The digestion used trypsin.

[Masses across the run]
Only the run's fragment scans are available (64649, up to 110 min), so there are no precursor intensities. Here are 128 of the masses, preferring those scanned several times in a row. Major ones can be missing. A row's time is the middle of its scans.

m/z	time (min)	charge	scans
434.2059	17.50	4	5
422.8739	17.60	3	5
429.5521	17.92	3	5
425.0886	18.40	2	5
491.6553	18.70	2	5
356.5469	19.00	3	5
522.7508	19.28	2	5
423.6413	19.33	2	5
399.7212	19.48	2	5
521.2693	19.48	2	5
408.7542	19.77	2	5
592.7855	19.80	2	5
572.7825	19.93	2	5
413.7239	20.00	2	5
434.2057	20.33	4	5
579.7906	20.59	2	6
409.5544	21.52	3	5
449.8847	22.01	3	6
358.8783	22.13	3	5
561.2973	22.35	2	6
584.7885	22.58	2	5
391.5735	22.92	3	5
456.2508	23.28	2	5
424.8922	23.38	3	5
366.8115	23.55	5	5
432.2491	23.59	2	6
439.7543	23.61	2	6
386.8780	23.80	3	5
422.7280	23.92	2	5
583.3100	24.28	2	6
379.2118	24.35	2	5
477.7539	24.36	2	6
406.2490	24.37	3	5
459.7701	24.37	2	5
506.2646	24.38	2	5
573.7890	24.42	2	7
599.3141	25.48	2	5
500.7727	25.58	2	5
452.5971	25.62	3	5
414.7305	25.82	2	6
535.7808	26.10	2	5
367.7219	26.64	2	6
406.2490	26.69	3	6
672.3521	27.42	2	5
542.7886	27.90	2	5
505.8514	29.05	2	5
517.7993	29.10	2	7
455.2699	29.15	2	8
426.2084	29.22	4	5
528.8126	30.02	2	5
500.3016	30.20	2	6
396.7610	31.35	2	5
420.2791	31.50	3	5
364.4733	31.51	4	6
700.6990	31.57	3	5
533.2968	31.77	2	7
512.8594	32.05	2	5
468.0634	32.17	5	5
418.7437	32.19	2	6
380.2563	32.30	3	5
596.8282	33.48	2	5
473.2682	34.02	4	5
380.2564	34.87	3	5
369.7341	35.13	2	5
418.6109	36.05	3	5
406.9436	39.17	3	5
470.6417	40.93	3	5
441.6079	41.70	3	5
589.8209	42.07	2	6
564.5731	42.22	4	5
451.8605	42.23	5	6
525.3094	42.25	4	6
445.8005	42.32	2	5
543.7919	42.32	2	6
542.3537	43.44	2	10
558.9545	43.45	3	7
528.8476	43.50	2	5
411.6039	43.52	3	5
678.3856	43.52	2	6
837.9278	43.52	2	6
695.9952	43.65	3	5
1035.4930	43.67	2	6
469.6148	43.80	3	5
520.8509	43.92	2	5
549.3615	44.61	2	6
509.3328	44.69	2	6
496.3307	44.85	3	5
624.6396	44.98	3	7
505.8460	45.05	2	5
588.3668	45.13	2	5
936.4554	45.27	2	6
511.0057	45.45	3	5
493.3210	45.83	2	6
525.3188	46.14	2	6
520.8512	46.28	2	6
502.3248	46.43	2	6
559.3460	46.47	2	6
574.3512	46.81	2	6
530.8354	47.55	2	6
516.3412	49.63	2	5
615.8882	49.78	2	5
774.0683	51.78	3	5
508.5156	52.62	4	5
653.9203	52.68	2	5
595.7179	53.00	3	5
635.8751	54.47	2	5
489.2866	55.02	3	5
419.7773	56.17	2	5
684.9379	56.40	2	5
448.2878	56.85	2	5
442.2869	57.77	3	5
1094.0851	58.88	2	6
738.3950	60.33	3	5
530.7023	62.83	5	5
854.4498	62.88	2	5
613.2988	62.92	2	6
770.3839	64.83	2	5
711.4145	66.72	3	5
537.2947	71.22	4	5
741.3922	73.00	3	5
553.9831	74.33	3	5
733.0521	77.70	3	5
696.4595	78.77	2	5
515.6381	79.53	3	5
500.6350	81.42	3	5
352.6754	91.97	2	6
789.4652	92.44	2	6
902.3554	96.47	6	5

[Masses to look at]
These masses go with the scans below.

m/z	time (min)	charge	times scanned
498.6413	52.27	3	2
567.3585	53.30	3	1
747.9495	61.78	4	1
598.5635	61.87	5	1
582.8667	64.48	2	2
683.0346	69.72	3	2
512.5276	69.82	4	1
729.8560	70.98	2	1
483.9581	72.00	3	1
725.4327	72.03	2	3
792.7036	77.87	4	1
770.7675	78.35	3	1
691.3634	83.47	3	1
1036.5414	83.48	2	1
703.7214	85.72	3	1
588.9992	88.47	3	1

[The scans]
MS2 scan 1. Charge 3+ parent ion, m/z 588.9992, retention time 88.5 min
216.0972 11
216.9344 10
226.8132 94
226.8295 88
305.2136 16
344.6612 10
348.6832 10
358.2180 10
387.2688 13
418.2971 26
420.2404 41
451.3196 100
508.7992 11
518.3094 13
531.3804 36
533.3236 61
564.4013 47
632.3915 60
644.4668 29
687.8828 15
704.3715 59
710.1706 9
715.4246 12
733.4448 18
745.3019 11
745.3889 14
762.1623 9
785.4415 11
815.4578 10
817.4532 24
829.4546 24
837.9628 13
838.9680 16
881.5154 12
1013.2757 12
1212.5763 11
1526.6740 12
Explained peaks: 387.2688 -> y3 +IVR; 518.3094 -> y4 +M; 704.3715 -> y6 +DA; 817.4532 -> y7 +L; 420.2404 -> b1 +(+304.21)-D; 533.3236 -> b2 +I; 632.3915 -> b3 +V; 733.4448 -> b4 +T; 715.4246 -> b4-H2O; 305.2136 -> cleaved tag
Proposed peptides:
#1 (+304.21)-DIVTNTLDAMIVR (almost certain, 99%)

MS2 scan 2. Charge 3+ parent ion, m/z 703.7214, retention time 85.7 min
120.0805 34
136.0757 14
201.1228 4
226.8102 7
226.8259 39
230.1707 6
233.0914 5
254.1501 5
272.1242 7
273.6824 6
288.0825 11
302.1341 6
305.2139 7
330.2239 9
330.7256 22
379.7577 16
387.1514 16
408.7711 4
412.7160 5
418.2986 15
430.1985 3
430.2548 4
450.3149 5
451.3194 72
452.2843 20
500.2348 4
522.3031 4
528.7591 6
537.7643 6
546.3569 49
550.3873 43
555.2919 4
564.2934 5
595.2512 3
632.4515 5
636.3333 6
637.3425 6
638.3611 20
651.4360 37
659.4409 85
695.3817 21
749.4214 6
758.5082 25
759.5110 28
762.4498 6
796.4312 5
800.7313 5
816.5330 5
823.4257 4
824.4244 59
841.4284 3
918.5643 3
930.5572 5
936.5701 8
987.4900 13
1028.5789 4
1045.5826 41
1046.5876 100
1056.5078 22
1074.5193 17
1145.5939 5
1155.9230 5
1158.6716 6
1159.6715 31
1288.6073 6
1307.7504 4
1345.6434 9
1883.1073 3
Explained peaks: 451.3194 -> y1 +K(+304.21); 550.3873 -> y2 +V; 651.4360 -> y3 +T; 936.5701 -> y6 +DGL; 452.2843 -> b1 +(+304.21)-F; 638.3611 -> b2 +W; 695.3817 -> b3 +G; 824.4244 -> b4 +E; 987.4900 -> b5 +Y; 1074.5193 -> b6 +S; 1288.6073 -> b8 +VD; 1345.6434 -> b9 +G; 918.5643 -> y6-H2O; 1056.5078 -> b6-H2O; 796.4312 -> a4; 272.1242 -> internal VDG; 302.1341 -> internal SVD; 120.0805 -> imm(F); 136.0757 -> imm(Y); 305.2139 -> cleaved tag
Proposed peptides:
#1 (+304.21)-FWGEYSVDGLTVK(+304.21) (almost certain, 99%)

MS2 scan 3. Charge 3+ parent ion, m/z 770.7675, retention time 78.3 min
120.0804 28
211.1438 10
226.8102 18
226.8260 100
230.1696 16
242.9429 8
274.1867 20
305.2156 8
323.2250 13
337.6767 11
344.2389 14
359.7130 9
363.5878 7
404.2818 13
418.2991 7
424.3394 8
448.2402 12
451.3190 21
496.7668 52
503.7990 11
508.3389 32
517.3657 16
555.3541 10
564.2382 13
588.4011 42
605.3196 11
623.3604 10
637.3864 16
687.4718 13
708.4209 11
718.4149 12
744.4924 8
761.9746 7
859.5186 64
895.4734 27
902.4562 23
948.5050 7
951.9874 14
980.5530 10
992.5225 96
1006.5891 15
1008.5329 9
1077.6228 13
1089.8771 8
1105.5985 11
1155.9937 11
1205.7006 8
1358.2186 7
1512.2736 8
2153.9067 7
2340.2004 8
Explained peaks: 895.4734 -> y8; 448.2402 -> y8(2+); 992.5225 -> y9 +P; 496.7668 -> y9(2+); 404.2818 -> b1 +(+304.21)-V; 517.3657 -> b2 +I; 588.4011 -> b3 +A; 687.4718 -> b4 +V; 744.4924 -> b5 +G; 859.5186 -> b6 +D; 1006.5891 -> b7 +F; 1077.6228 -> b8 +A; 211.1438 -> internal LP; 120.0804 -> imm(F); 305.2156 -> cleaved tag
Proposed peptides:
#1 (+304.21)-VIAVGDFAQLPPVTHTGQR (almost certain, 99%)

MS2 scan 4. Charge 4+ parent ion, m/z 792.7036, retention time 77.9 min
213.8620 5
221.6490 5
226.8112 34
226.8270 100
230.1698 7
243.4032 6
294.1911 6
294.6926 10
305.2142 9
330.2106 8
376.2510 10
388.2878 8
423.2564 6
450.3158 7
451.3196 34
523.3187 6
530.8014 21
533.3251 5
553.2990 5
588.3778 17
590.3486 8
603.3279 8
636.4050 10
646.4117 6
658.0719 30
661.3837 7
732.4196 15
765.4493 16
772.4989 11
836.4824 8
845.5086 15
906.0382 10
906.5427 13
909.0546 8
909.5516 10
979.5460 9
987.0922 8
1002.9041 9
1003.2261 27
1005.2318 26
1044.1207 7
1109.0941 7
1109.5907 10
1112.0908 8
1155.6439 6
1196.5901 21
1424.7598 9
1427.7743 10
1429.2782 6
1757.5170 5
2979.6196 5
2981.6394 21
Explained peaks: 451.3196 -> y1 +K(+304.21); 658.0719 -> y9(3+); 1044.1207 -> y10(2+) +D; 376.2510 -> b1 +(+304.21)-A; 523.3187 -> b2 +F; 636.4050 -> b3 +L; 765.4493 -> b4 +E; 836.4824 -> b5 +A; 1196.5901 -> b8 +MND; 305.2142 -> cleaved tag
Proposed peptides:
#1 (+304.21)-AFLEAMNDPAK(+304.21)VEEMK(+304.21)K(+304.21) (almost certain, 99%)
Apparently also in the isolation window: (+304.21)-ADVAAINTYGYYLAHK(+304.21), 3+, precursor 793.44. Ions: 588.3778 -> y2; 590.3486 -> b3; 661.3837 -> b4; 732.4196 -> b5; 772.4989 -> y4; 845.5086 -> b6; 1155.6439 -> y7

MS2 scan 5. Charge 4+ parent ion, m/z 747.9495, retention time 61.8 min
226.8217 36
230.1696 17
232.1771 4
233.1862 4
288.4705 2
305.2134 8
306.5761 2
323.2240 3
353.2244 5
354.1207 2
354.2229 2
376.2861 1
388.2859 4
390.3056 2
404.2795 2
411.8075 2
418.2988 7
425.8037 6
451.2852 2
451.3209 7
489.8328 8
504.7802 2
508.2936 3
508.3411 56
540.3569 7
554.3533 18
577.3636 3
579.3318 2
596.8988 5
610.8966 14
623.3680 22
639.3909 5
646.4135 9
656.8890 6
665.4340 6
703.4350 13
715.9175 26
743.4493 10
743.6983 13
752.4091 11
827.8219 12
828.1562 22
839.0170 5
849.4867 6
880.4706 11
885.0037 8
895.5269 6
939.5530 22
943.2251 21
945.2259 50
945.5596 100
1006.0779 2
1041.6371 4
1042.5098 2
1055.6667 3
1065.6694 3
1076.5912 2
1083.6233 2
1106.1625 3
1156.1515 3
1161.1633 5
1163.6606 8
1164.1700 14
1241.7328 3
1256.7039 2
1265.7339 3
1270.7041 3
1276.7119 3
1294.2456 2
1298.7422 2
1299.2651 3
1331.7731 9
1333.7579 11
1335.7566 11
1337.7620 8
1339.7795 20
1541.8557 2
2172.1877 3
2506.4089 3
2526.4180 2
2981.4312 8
Explained peaks: 451.3209 -> y1 +K(+304.21); 508.3411 -> y2 +G; 623.3680 -> y3 +N(+0.98); 752.4091 -> y4 +E; 880.4706 -> y5 +Q; 656.8890 -> y6(2+) +K(+304.21); 849.4867 -> y10(2+); 885.0037 -> y11(2+) +A; 1006.0779 -> y13(2+) +EL; 418.2988 -> b1 +(+304.21)-L; 425.8037 -> b2(2+) +K(+304.21); 489.8328 -> b3(2+) +Q; 554.3533 -> b4(2+) +E; 610.8966 -> b5(2+) +L; 646.4135 -> b6(2+) +A; 703.4350 -> b7(2+) +N; 839.0170 -> b10(2+) +GTL; 827.8219 -> b14(3+); 390.3056 -> a1; 743.4493 -> prec-H2O(4+); 743.6983 -> prec-NH3(4+); 305.2134 -> cleaved tag; 828.1562 -> b14(3+) 13C
Proposed peptides:
#1 (+304.21)-LK(+304.21)QELANGTLK(+304.21)QEN(+0.98)GK(+304.21) (almost certain, 99%)

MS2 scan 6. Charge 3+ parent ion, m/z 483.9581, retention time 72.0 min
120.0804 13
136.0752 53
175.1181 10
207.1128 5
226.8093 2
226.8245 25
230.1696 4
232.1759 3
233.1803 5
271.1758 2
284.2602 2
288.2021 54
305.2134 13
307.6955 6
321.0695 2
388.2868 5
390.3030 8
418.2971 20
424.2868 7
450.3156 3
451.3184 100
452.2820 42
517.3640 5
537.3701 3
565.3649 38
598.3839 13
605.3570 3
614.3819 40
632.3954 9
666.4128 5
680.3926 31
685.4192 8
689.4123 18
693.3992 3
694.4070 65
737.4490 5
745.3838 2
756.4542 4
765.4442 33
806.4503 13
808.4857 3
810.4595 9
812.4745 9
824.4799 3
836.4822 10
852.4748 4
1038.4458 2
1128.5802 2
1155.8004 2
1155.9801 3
Explained peaks: 451.3184 -> y1 +K(+304.21); 614.3819 -> y2 +Y; 307.6955 -> y2(2+); 685.4192 -> y3 +A; 756.4542 -> y4 +A; 452.2820 -> b1 +(+304.21)-F; 565.3649 -> b2 +L; 694.4070 -> b3 +E; 765.4442 -> b4 +A; 836.4822 -> b5 +A; 424.2868 -> a1; 537.3701 -> a2; 666.4128 -> a3; 737.4490 -> a4; 808.4857 -> a5; 120.0804 -> imm(F); 136.0752 -> imm(Y); 305.2134 -> cleaved tag
Proposed peptides:
#1 (+304.21)-FLEAAYK(+304.21) (almost certain, 99%)

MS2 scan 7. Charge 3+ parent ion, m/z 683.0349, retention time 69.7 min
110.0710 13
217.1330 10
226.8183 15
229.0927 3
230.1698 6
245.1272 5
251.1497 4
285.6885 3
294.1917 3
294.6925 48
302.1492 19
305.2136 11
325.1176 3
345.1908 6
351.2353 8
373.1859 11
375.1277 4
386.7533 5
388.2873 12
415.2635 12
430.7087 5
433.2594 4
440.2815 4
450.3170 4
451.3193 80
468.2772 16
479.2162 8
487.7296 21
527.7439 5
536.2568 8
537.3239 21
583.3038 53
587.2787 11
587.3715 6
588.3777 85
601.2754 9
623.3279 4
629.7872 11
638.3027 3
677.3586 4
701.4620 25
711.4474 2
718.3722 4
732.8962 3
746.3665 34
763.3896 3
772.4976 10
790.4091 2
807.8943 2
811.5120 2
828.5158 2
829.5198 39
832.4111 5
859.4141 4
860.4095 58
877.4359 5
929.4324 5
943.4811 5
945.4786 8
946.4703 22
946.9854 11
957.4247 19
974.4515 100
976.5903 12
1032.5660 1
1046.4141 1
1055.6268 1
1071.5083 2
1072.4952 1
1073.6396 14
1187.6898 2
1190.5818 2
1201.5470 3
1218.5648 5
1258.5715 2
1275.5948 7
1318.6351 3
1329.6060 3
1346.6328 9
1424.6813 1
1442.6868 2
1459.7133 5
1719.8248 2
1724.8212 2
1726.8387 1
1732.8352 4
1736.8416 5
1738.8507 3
Explained peaks: 451.3193 -> y1 +K(+304.21); 588.3777 -> y2 +H; 294.6925 -> y2(2+); 701.4620 -> y3 +L; 351.2353 -> y3(2+); 772.4976 -> y4 +A; 386.7533 -> y4(2+); 829.5198 -> y5 +G; 415.2635 -> y5(2+); 976.5903 -> y6 +F; 1073.6396 -> y7 +P; 537.3239 -> y7(2+); 1187.6898 -> y8 +N; 732.8962 -> y10(2+) +YN; 790.4091 -> y11(2+) +D; 468.2772 -> b1 +(+304.21)-Y; 583.3038 -> b2 +D; 746.3665 -> b3 +Y; 860.4095 -> b4 +N; 974.4515 -> b5 +N; 1071.5083 -> b6 +P; 1218.5648 -> b7 +F; 1275.5948 -> b8 +G; 1346.6328 -> b9 +A; 1459.7133 -> b10 +L; 957.4247 -> b5-NH3; 1201.5470 -> b7-NH3; 1258.5715 -> b8-NH3; 1329.6060 -> b9-NH3; 1442.6868 -> b10-NH3; 440.2815 -> a1; 718.3722 -> a3; 832.4111 -> a4; 1190.5818 -> a7; 1318.6351 -> a9; 677.3586 -> prec-NH3(3+); 217.1330 -> internal PF-CO; 229.0927 -> internal NN; 245.1272 -> internal PF; 251.1497 -> internal LH; 302.1492 -> internal PFG; 373.1859 -> internal PFGA; 623.3279 -> internal PFGALH; 110.0710 -> imm(H); 305.2136 -> cleaved tag
Proposed peptides:
#1 (+304.21)-YDYNNPFGALHK(+304.21) (almost certain, 99%)

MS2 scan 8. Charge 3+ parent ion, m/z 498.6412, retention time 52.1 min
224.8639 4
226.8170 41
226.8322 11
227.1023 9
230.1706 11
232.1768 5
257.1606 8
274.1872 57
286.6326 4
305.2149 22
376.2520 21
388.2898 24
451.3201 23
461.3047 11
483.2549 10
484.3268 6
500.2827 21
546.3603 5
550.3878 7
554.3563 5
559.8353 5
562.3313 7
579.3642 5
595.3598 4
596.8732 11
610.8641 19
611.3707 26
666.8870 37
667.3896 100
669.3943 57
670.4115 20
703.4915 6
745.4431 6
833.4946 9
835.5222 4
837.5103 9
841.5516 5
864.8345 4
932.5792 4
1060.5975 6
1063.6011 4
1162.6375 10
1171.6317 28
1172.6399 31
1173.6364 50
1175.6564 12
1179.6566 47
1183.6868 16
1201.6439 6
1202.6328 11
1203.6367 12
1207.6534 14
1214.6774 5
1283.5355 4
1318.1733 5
Explained peaks: 274.1872 -> y2 +VR; 500.2827 -> y4 +PE; 932.5792 -> y5 +K(+304.21); 559.8353 -> y6(2+) +W; 376.2520 -> b1 +(+304.21)-A; 562.3313 -> b2 +W; 610.8641 -> b5(2+) +K(+304.21)PE; 257.1606 -> y2-NH3; 483.2549 -> y4-NH3; 305.2149 -> cleaved tag; 611.3707 -> b5(2+) 13C
Proposed peptides:
#1 (+304.21)-AWK(+304.21)PEVR (more likely than not, 70%)

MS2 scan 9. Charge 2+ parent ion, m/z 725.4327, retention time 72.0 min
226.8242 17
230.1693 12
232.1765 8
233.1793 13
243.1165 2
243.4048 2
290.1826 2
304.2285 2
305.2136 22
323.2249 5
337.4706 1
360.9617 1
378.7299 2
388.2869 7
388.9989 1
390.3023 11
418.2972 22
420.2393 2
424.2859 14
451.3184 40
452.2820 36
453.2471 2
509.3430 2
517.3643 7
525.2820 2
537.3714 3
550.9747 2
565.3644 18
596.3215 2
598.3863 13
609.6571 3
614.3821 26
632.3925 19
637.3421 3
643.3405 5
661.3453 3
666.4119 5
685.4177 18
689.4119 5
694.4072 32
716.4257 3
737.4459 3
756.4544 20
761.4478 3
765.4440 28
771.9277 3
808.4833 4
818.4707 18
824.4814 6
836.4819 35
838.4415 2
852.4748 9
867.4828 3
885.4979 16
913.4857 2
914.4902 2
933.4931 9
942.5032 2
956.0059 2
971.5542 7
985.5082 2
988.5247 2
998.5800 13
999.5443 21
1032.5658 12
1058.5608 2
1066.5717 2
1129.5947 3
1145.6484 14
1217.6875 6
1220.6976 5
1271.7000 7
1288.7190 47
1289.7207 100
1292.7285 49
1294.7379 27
The same neutral mass as scan 6, in a different charge state and at about the same time. Recurring here: that scan's b2, b3, b4, b5, y1, y2, y3 and y4.
Explained peaks: 451.3184 -> y1 +K(+304.21); 614.3821 -> y2 +Y; 685.4177 -> y3 +A; 756.4544 -> y4 +A; 378.7299 -> y4(2+); 885.4979 -> y5 +E; 998.5800 -> y6 +L; 452.2820 -> b1 +(+304.21)-F; 565.3644 -> b2 +L; 694.4072 -> b3 +E; 765.4440 -> b4 +A; 836.4819 -> b5 +A; 999.5443 -> b6 +Y; 867.4828 -> y5-H2O; 818.4707 -> b5-H2O; 424.2859 -> a1; 537.3714 -> a2; 666.4119 -> a3; 737.4459 -> a4; 808.4833 -> a5; 971.5542 -> a6; 716.4257 -> prec-H2O(2+); 305.2136 -> cleaved tag
Proposed peptides:
#1 (+304.21)-FLEAAYK(+304.21) (almost certain, 99%)

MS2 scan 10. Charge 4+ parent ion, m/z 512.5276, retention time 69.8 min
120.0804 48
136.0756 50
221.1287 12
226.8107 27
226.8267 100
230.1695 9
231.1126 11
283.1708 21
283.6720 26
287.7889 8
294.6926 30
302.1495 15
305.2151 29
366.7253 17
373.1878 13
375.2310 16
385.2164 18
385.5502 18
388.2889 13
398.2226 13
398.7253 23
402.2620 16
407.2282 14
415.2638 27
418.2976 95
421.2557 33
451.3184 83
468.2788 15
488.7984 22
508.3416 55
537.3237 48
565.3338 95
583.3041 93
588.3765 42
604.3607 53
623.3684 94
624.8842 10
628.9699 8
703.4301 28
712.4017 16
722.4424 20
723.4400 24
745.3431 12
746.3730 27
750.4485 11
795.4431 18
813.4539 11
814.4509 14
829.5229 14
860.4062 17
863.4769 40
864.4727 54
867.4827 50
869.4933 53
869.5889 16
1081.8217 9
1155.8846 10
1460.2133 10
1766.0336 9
Same neutral mass as scan 7, in a different charge state and at about the same time. Recurring here: scan 7's b3, b4, y1, y2, y2(2+), y5, y5(2+) and y7(2+).
Explained peaks: 451.3184 -> y1 +K(+304.21); 588.3765 -> y2 +H; 294.6926 -> y2(2+); 829.5229 -> y5 +GAL; 415.2638 -> y5(2+); 488.7984 -> y6(2+) +F; 537.3237 -> y7(2+) +P; 468.2788 -> b1 +(+304.21)-Y; 583.3041 -> b2 +D; 746.3730 -> b3 +Y; 860.4062 -> b4 +N; 302.1495 -> internal PFG; 373.1878 -> internal PFGA; 120.0804 -> imm(F); 136.0756 -> imm(Y); 305.2151 -> cleaved tag
Proposed peptides:
#1 (+304.21)-YDYNNPFGALHK(+304.21) (almost certain, 99%)

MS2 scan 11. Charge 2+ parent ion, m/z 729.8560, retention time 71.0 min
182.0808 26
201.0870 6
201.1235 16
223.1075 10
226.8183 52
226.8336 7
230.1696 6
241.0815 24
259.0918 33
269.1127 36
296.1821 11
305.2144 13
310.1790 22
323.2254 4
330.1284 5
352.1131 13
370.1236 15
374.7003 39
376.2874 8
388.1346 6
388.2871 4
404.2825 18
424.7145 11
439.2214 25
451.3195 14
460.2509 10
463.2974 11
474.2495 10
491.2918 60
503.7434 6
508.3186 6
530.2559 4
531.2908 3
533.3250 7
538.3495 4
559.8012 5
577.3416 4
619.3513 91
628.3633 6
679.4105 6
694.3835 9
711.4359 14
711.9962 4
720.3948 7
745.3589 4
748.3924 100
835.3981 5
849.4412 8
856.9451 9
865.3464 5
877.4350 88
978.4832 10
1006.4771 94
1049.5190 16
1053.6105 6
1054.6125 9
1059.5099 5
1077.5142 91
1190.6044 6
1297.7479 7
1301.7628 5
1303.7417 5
Explained peaks: 182.0808 -> y1 +Y; 269.1127 -> y2 +S; 491.2918 -> b1 +(+304.21)-W; 619.3513 -> b2 +Q; 748.3924 -> b3 +E; 877.4350 -> b4 +E; 1006.4771 -> b5 +E; 1077.5142 -> b6 +A; 1190.6044 -> b7 +L; 1059.5099 -> b6-H2O; 463.2974 -> a1; 720.3948 -> a3; 849.4412 -> a4; 978.4832 -> a5; 1049.5190 -> a6; 201.0870 -> internal EA; 201.1235 -> internal LS; 241.0815 -> internal EE-H2O; 259.0918 -> internal EE; 330.1284 -> internal EEA; 370.1236 -> internal EEE-H2O; 388.1346 -> internal EEE; 305.2144 -> cleaved tag
Proposed peptides:
#1 (+304.21)-WQEEEALSY (almost certain, 99%)

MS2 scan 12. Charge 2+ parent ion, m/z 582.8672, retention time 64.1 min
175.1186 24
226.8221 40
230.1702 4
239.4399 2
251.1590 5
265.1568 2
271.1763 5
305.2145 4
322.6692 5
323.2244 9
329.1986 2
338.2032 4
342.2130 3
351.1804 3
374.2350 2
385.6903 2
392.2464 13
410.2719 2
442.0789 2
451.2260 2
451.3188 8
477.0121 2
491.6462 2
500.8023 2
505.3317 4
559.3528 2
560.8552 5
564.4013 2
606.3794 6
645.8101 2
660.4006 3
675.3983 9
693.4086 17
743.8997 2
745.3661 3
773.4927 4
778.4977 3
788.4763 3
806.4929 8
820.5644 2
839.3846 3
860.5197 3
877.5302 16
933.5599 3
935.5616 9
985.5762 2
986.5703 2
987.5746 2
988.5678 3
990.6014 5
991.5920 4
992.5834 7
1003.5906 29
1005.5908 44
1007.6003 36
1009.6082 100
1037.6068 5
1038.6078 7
Explained peaks: 175.1186 -> y1 +R; 559.3528 -> y5; 660.4006 -> y6 +T; 773.4927 -> y7 +L; 392.2464 -> b1 +(+304.21)-S; 505.3317 -> b2 +L; 606.3794 -> b3 +T; 693.4086 -> b4 +S; 806.4929 -> b5 +I; 877.5302 -> b6 +A; 990.6014 -> b7 +L; 271.1763 -> y2-NH3; 342.2130 -> y3-NH3; 675.3983 -> b4-H2O; 788.4763 -> b5-H2O; 778.4977 -> a5; 305.2145 -> cleaved tag
Proposed peptides:
#1 (+304.21)-SLTSIALR (almost certain, 99%)

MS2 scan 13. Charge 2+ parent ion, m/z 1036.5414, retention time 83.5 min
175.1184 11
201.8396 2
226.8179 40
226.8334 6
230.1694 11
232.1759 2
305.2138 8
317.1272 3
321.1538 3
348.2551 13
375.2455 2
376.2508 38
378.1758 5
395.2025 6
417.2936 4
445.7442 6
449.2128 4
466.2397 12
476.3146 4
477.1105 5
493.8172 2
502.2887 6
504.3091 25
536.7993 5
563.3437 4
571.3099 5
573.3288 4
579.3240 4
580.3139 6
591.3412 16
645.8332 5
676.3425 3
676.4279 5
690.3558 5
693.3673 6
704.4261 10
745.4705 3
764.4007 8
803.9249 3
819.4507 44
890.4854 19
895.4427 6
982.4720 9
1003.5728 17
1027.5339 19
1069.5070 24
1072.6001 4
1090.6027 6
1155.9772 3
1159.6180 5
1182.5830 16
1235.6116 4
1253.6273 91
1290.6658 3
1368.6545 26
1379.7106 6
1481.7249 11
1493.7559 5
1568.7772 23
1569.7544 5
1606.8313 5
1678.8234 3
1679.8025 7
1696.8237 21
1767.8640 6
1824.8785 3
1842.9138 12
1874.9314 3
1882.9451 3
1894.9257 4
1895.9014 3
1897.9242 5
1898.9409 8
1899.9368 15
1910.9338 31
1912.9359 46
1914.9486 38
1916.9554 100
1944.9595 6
Explained peaks: 175.1184 -> y1 +R; 395.2025 -> y3 +GY; 466.2397 -> y4 +A; 579.3240 -> y5 +I; 693.3673 -> y6 +N; 764.4007 -> y7 +A; 895.4427 -> y8 +M; 982.4720 -> y9 +S; 1069.5070 -> y10 +S; 1182.5830 -> y11 +L; 1253.6273 -> y12 +A; 1368.6545 -> y13 +D; 1481.7249 -> y14 +L; 1568.7772 -> y15 +S; 1696.8237 -> y16 +Q; 376.2508 -> b1 +(+304.21)-A; 504.3091 -> b2 +Q; 591.3412 -> b3 +S; 704.4261 -> b4 +L; 819.4507 -> b5 +D; 890.4854 -> b6 +A; 1003.5728 -> b7 +L; 1090.6027 -> b8 +S; 1379.7106 -> b11 +SMA; 1493.7559 -> b12 +N; 1606.8313 -> b13 +I; 321.1538 -> y2-NH3; 378.1758 -> y3-NH3; 449.2128 -> y4-NH3; 676.3425 -> y6-NH3; 1235.6116 -> y12-H2O; 1678.8234 -> y16-H2O; 1679.8025 -> y16-NH3; 573.3288 -> b3-H2O; 1072.6001 -> b8-H2O; 1159.6180 -> b9-H2O; 1290.6658 -> b10-H2O; 348.2551 -> a1; 476.3146 -> a2; 563.3437 -> a3; 676.4279 -> a4; 1027.5339 -> prec-H2O(2+); 317.1272 -> internal MAN; 305.2138 -> cleaved tag
Proposed peptides:
#1 (+304.21)-AQSLDALSSMANIAGYR (almost certain, 99%)

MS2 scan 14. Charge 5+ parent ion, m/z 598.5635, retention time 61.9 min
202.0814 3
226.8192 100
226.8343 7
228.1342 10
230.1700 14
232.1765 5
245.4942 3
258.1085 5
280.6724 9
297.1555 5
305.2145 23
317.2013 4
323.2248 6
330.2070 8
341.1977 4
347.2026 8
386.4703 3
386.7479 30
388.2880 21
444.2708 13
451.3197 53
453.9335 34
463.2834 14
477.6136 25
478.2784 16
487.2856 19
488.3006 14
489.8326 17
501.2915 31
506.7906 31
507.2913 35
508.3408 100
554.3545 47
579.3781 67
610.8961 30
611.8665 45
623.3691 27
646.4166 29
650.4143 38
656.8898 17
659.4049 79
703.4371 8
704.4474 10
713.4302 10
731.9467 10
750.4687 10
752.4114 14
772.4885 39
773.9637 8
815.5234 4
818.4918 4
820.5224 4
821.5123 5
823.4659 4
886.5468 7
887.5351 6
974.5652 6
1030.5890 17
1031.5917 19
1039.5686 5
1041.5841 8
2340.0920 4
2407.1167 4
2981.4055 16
The same neutral mass as scan 5, at another charge and at about the same time. Recurring here: scan 5's b5(2+), b6(2+), b7(2+), y1, y2, y3, y4 and y6(2+).
Explained peaks: 451.3197 -> y1 +K(+304.21); 508.3408 -> y2 +G; 623.3691 -> y3 +N(+0.98); 752.4114 -> y4 +E; 656.8898 -> y6(2+) +K(+304.21)Q; 713.4302 -> y7(2+) +L; 489.8326 -> b3(2+) +(+304.21)-LK(+304.21)Q; 554.3545 -> b4(2+) +E; 610.8961 -> b5(2+) +L; 646.4166 -> b6(2+) +A; 703.4371 -> b7(2+) +N; 731.9467 -> b8(2+) +G; 773.9637 -> b9-NH3(2+); 305.2145 -> cleaved tag
Proposed peptides:
#1 (+304.21)-LK(+304.21)QELANGTLK(+304.21)QEN(+0.98)GK(+304.21) (almost certain, 99%)

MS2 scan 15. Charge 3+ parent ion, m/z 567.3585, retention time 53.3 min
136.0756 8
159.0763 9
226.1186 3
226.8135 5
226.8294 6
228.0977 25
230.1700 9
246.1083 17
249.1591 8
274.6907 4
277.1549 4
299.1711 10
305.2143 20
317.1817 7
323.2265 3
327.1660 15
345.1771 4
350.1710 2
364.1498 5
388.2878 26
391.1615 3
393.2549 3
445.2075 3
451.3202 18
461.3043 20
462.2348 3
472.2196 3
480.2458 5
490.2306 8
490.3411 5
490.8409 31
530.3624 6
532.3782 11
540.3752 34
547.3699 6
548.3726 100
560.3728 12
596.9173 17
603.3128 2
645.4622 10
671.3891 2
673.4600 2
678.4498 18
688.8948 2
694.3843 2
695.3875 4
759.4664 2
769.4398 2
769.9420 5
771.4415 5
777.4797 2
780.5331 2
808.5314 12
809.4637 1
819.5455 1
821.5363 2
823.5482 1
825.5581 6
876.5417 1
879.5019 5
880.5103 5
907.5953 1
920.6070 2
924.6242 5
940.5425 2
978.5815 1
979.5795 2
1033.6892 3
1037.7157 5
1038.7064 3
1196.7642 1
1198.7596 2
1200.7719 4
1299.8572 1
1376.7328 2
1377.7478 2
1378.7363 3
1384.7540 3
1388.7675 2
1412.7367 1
Explained peaks: 451.3202 -> y1 +K(+304.21); 548.3726 -> y2 +P; 274.6907 -> y2(2+); 490.8409 -> y3(2+) +K(+304.21); 540.3752 -> y4(2+) +V; 596.9173 -> y5(2+) +I; 678.4498 -> y6(2+) +Y; 159.0763 -> b2 +TG; 246.1083 -> b3 +S; 345.1771 -> b4 +V; 530.3624 -> y2-H2O; 228.0977 -> b3-H2O; 327.1660 -> b4-H2O; 490.2306 -> b5-H2O; 603.3128 -> b6-H2O; 317.1817 -> a4; 249.1591 -> internal YI-CO; 277.1549 -> internal YI; 350.1710 -> internal SVY; 532.3782 -> internal VK(+304.21); 645.4622 -> internal IVK(+304.21); 136.0756 -> imm(Y); 305.2143 -> cleaved tag
Proposed peptides:
#1 TGSVYIVK(+304.21)PK(+304.21) (almost certain, 99%)

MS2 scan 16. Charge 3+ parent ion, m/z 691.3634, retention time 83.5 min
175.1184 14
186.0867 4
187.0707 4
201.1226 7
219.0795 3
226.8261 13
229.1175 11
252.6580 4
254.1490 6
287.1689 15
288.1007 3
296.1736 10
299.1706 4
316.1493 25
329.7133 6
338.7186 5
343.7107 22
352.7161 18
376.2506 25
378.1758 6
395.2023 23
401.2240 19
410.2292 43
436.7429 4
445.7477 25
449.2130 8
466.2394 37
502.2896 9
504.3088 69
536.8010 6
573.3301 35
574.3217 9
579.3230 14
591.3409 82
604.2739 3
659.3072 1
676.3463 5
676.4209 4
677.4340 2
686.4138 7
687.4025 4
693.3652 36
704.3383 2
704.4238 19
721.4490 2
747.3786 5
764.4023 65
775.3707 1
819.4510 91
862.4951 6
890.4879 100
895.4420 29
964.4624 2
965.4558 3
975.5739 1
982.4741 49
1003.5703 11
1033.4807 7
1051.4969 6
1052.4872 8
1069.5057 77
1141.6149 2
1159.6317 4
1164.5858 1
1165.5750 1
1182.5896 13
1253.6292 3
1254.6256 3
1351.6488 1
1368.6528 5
Same neutral mass as scan 13, at another charge and at about the same time. The peaks in common include that scan's y6, y7, y8, y9, y10, y11, y12 and y13.
Explained peaks: 175.1184 -> y1 +R; 395.2023 -> y3 +GY; 466.2394 -> y4 +A; 579.3230 -> y5 +I; 693.3652 -> y6 +N; 764.4023 -> y7 +A; 895.4420 -> y8 +M; 982.4741 -> y9 +S; 1069.5057 -> y10 +S; 1182.5896 -> y11 +L; 1253.6292 -> y12 +A; 1368.6528 -> y13 +D; 376.2506 -> b1 +(+304.21)-A; 504.3088 -> b2 +Q; 591.3409 -> b3 +S; 704.4238 -> b4 +L; 819.4510 -> b5 +D; 890.4879 -> b6 +A; 1003.5703 -> b7 +L; 378.1758 -> y3-NH3; 449.2130 -> y4-NH3; 747.3786 -> y7-NH3; 964.4624 -> y9-H2O; 965.4558 -> y9-NH3; 1051.4969 -> y10-H2O; 1052.4872 -> y10-NH3; 1164.5858 -> y11-H2O; 573.3301 -> b3-H2O; 686.4138 -> b4-H2O; 687.4025 -> b4-NH3; 1159.6317 -> b9-H2O; 862.4951 -> a6; 975.5739 -> a7; 186.0867 -> internal AN; 187.0707 -> internal DA; 201.1226 -> internal SL; 219.0795 -> internal SM; 229.1175 -> internal LD; 299.1706 -> internal ANI; 316.1493 -> internal SLD; 1254.6256 -> y12 13C
Proposed peptides:
#1 (+304.21)-AQSLDALSSMANIAGYR (almost certain, 99%)

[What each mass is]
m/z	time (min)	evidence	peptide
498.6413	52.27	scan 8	(+304.21)-AWK(+304.21)PEVR (uncertain)
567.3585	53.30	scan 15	TGSVYIVK(+304.21)PK(+304.21)
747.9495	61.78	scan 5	(+304.21)-LK(+304.21)QELANGTLK(+304.21)QEN(+0.98)GK(+304.21)
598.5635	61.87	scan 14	(+304.21)-LK(+304.21)QELANGTLK(+304.21)QEN(+0.98)GK(+304.21)
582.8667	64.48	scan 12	(+304.21)-SLTSIALR
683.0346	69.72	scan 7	(+304.21)-YDYNNPFGALHK(+304.21)
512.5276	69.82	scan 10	(+304.21)-YDYNNPFGALHK(+304.21)
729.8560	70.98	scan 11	(+304.21)-WQEEEALSY
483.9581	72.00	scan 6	(+304.21)-FLEAAYK(+304.21)
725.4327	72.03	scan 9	(+304.21)-FLEAAYK(+304.21)
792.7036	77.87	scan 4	(+304.21)-AFLEAMNDPAK(+304.21)VEEMK(+304.21)K(+304.21)
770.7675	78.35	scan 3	(+304.21)-VIAVGDFAQLPPVTHTGQR
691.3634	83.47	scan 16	(+304.21)-AQSLDALSSMANIAGYR
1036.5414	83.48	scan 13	(+304.21)-AQSLDALSSMANIAGYR
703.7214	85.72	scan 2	(+304.21)-FWGEYSVDGLTVK(+304.21)
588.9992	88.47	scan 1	(+304.21)-DIVTNTLDAMIVR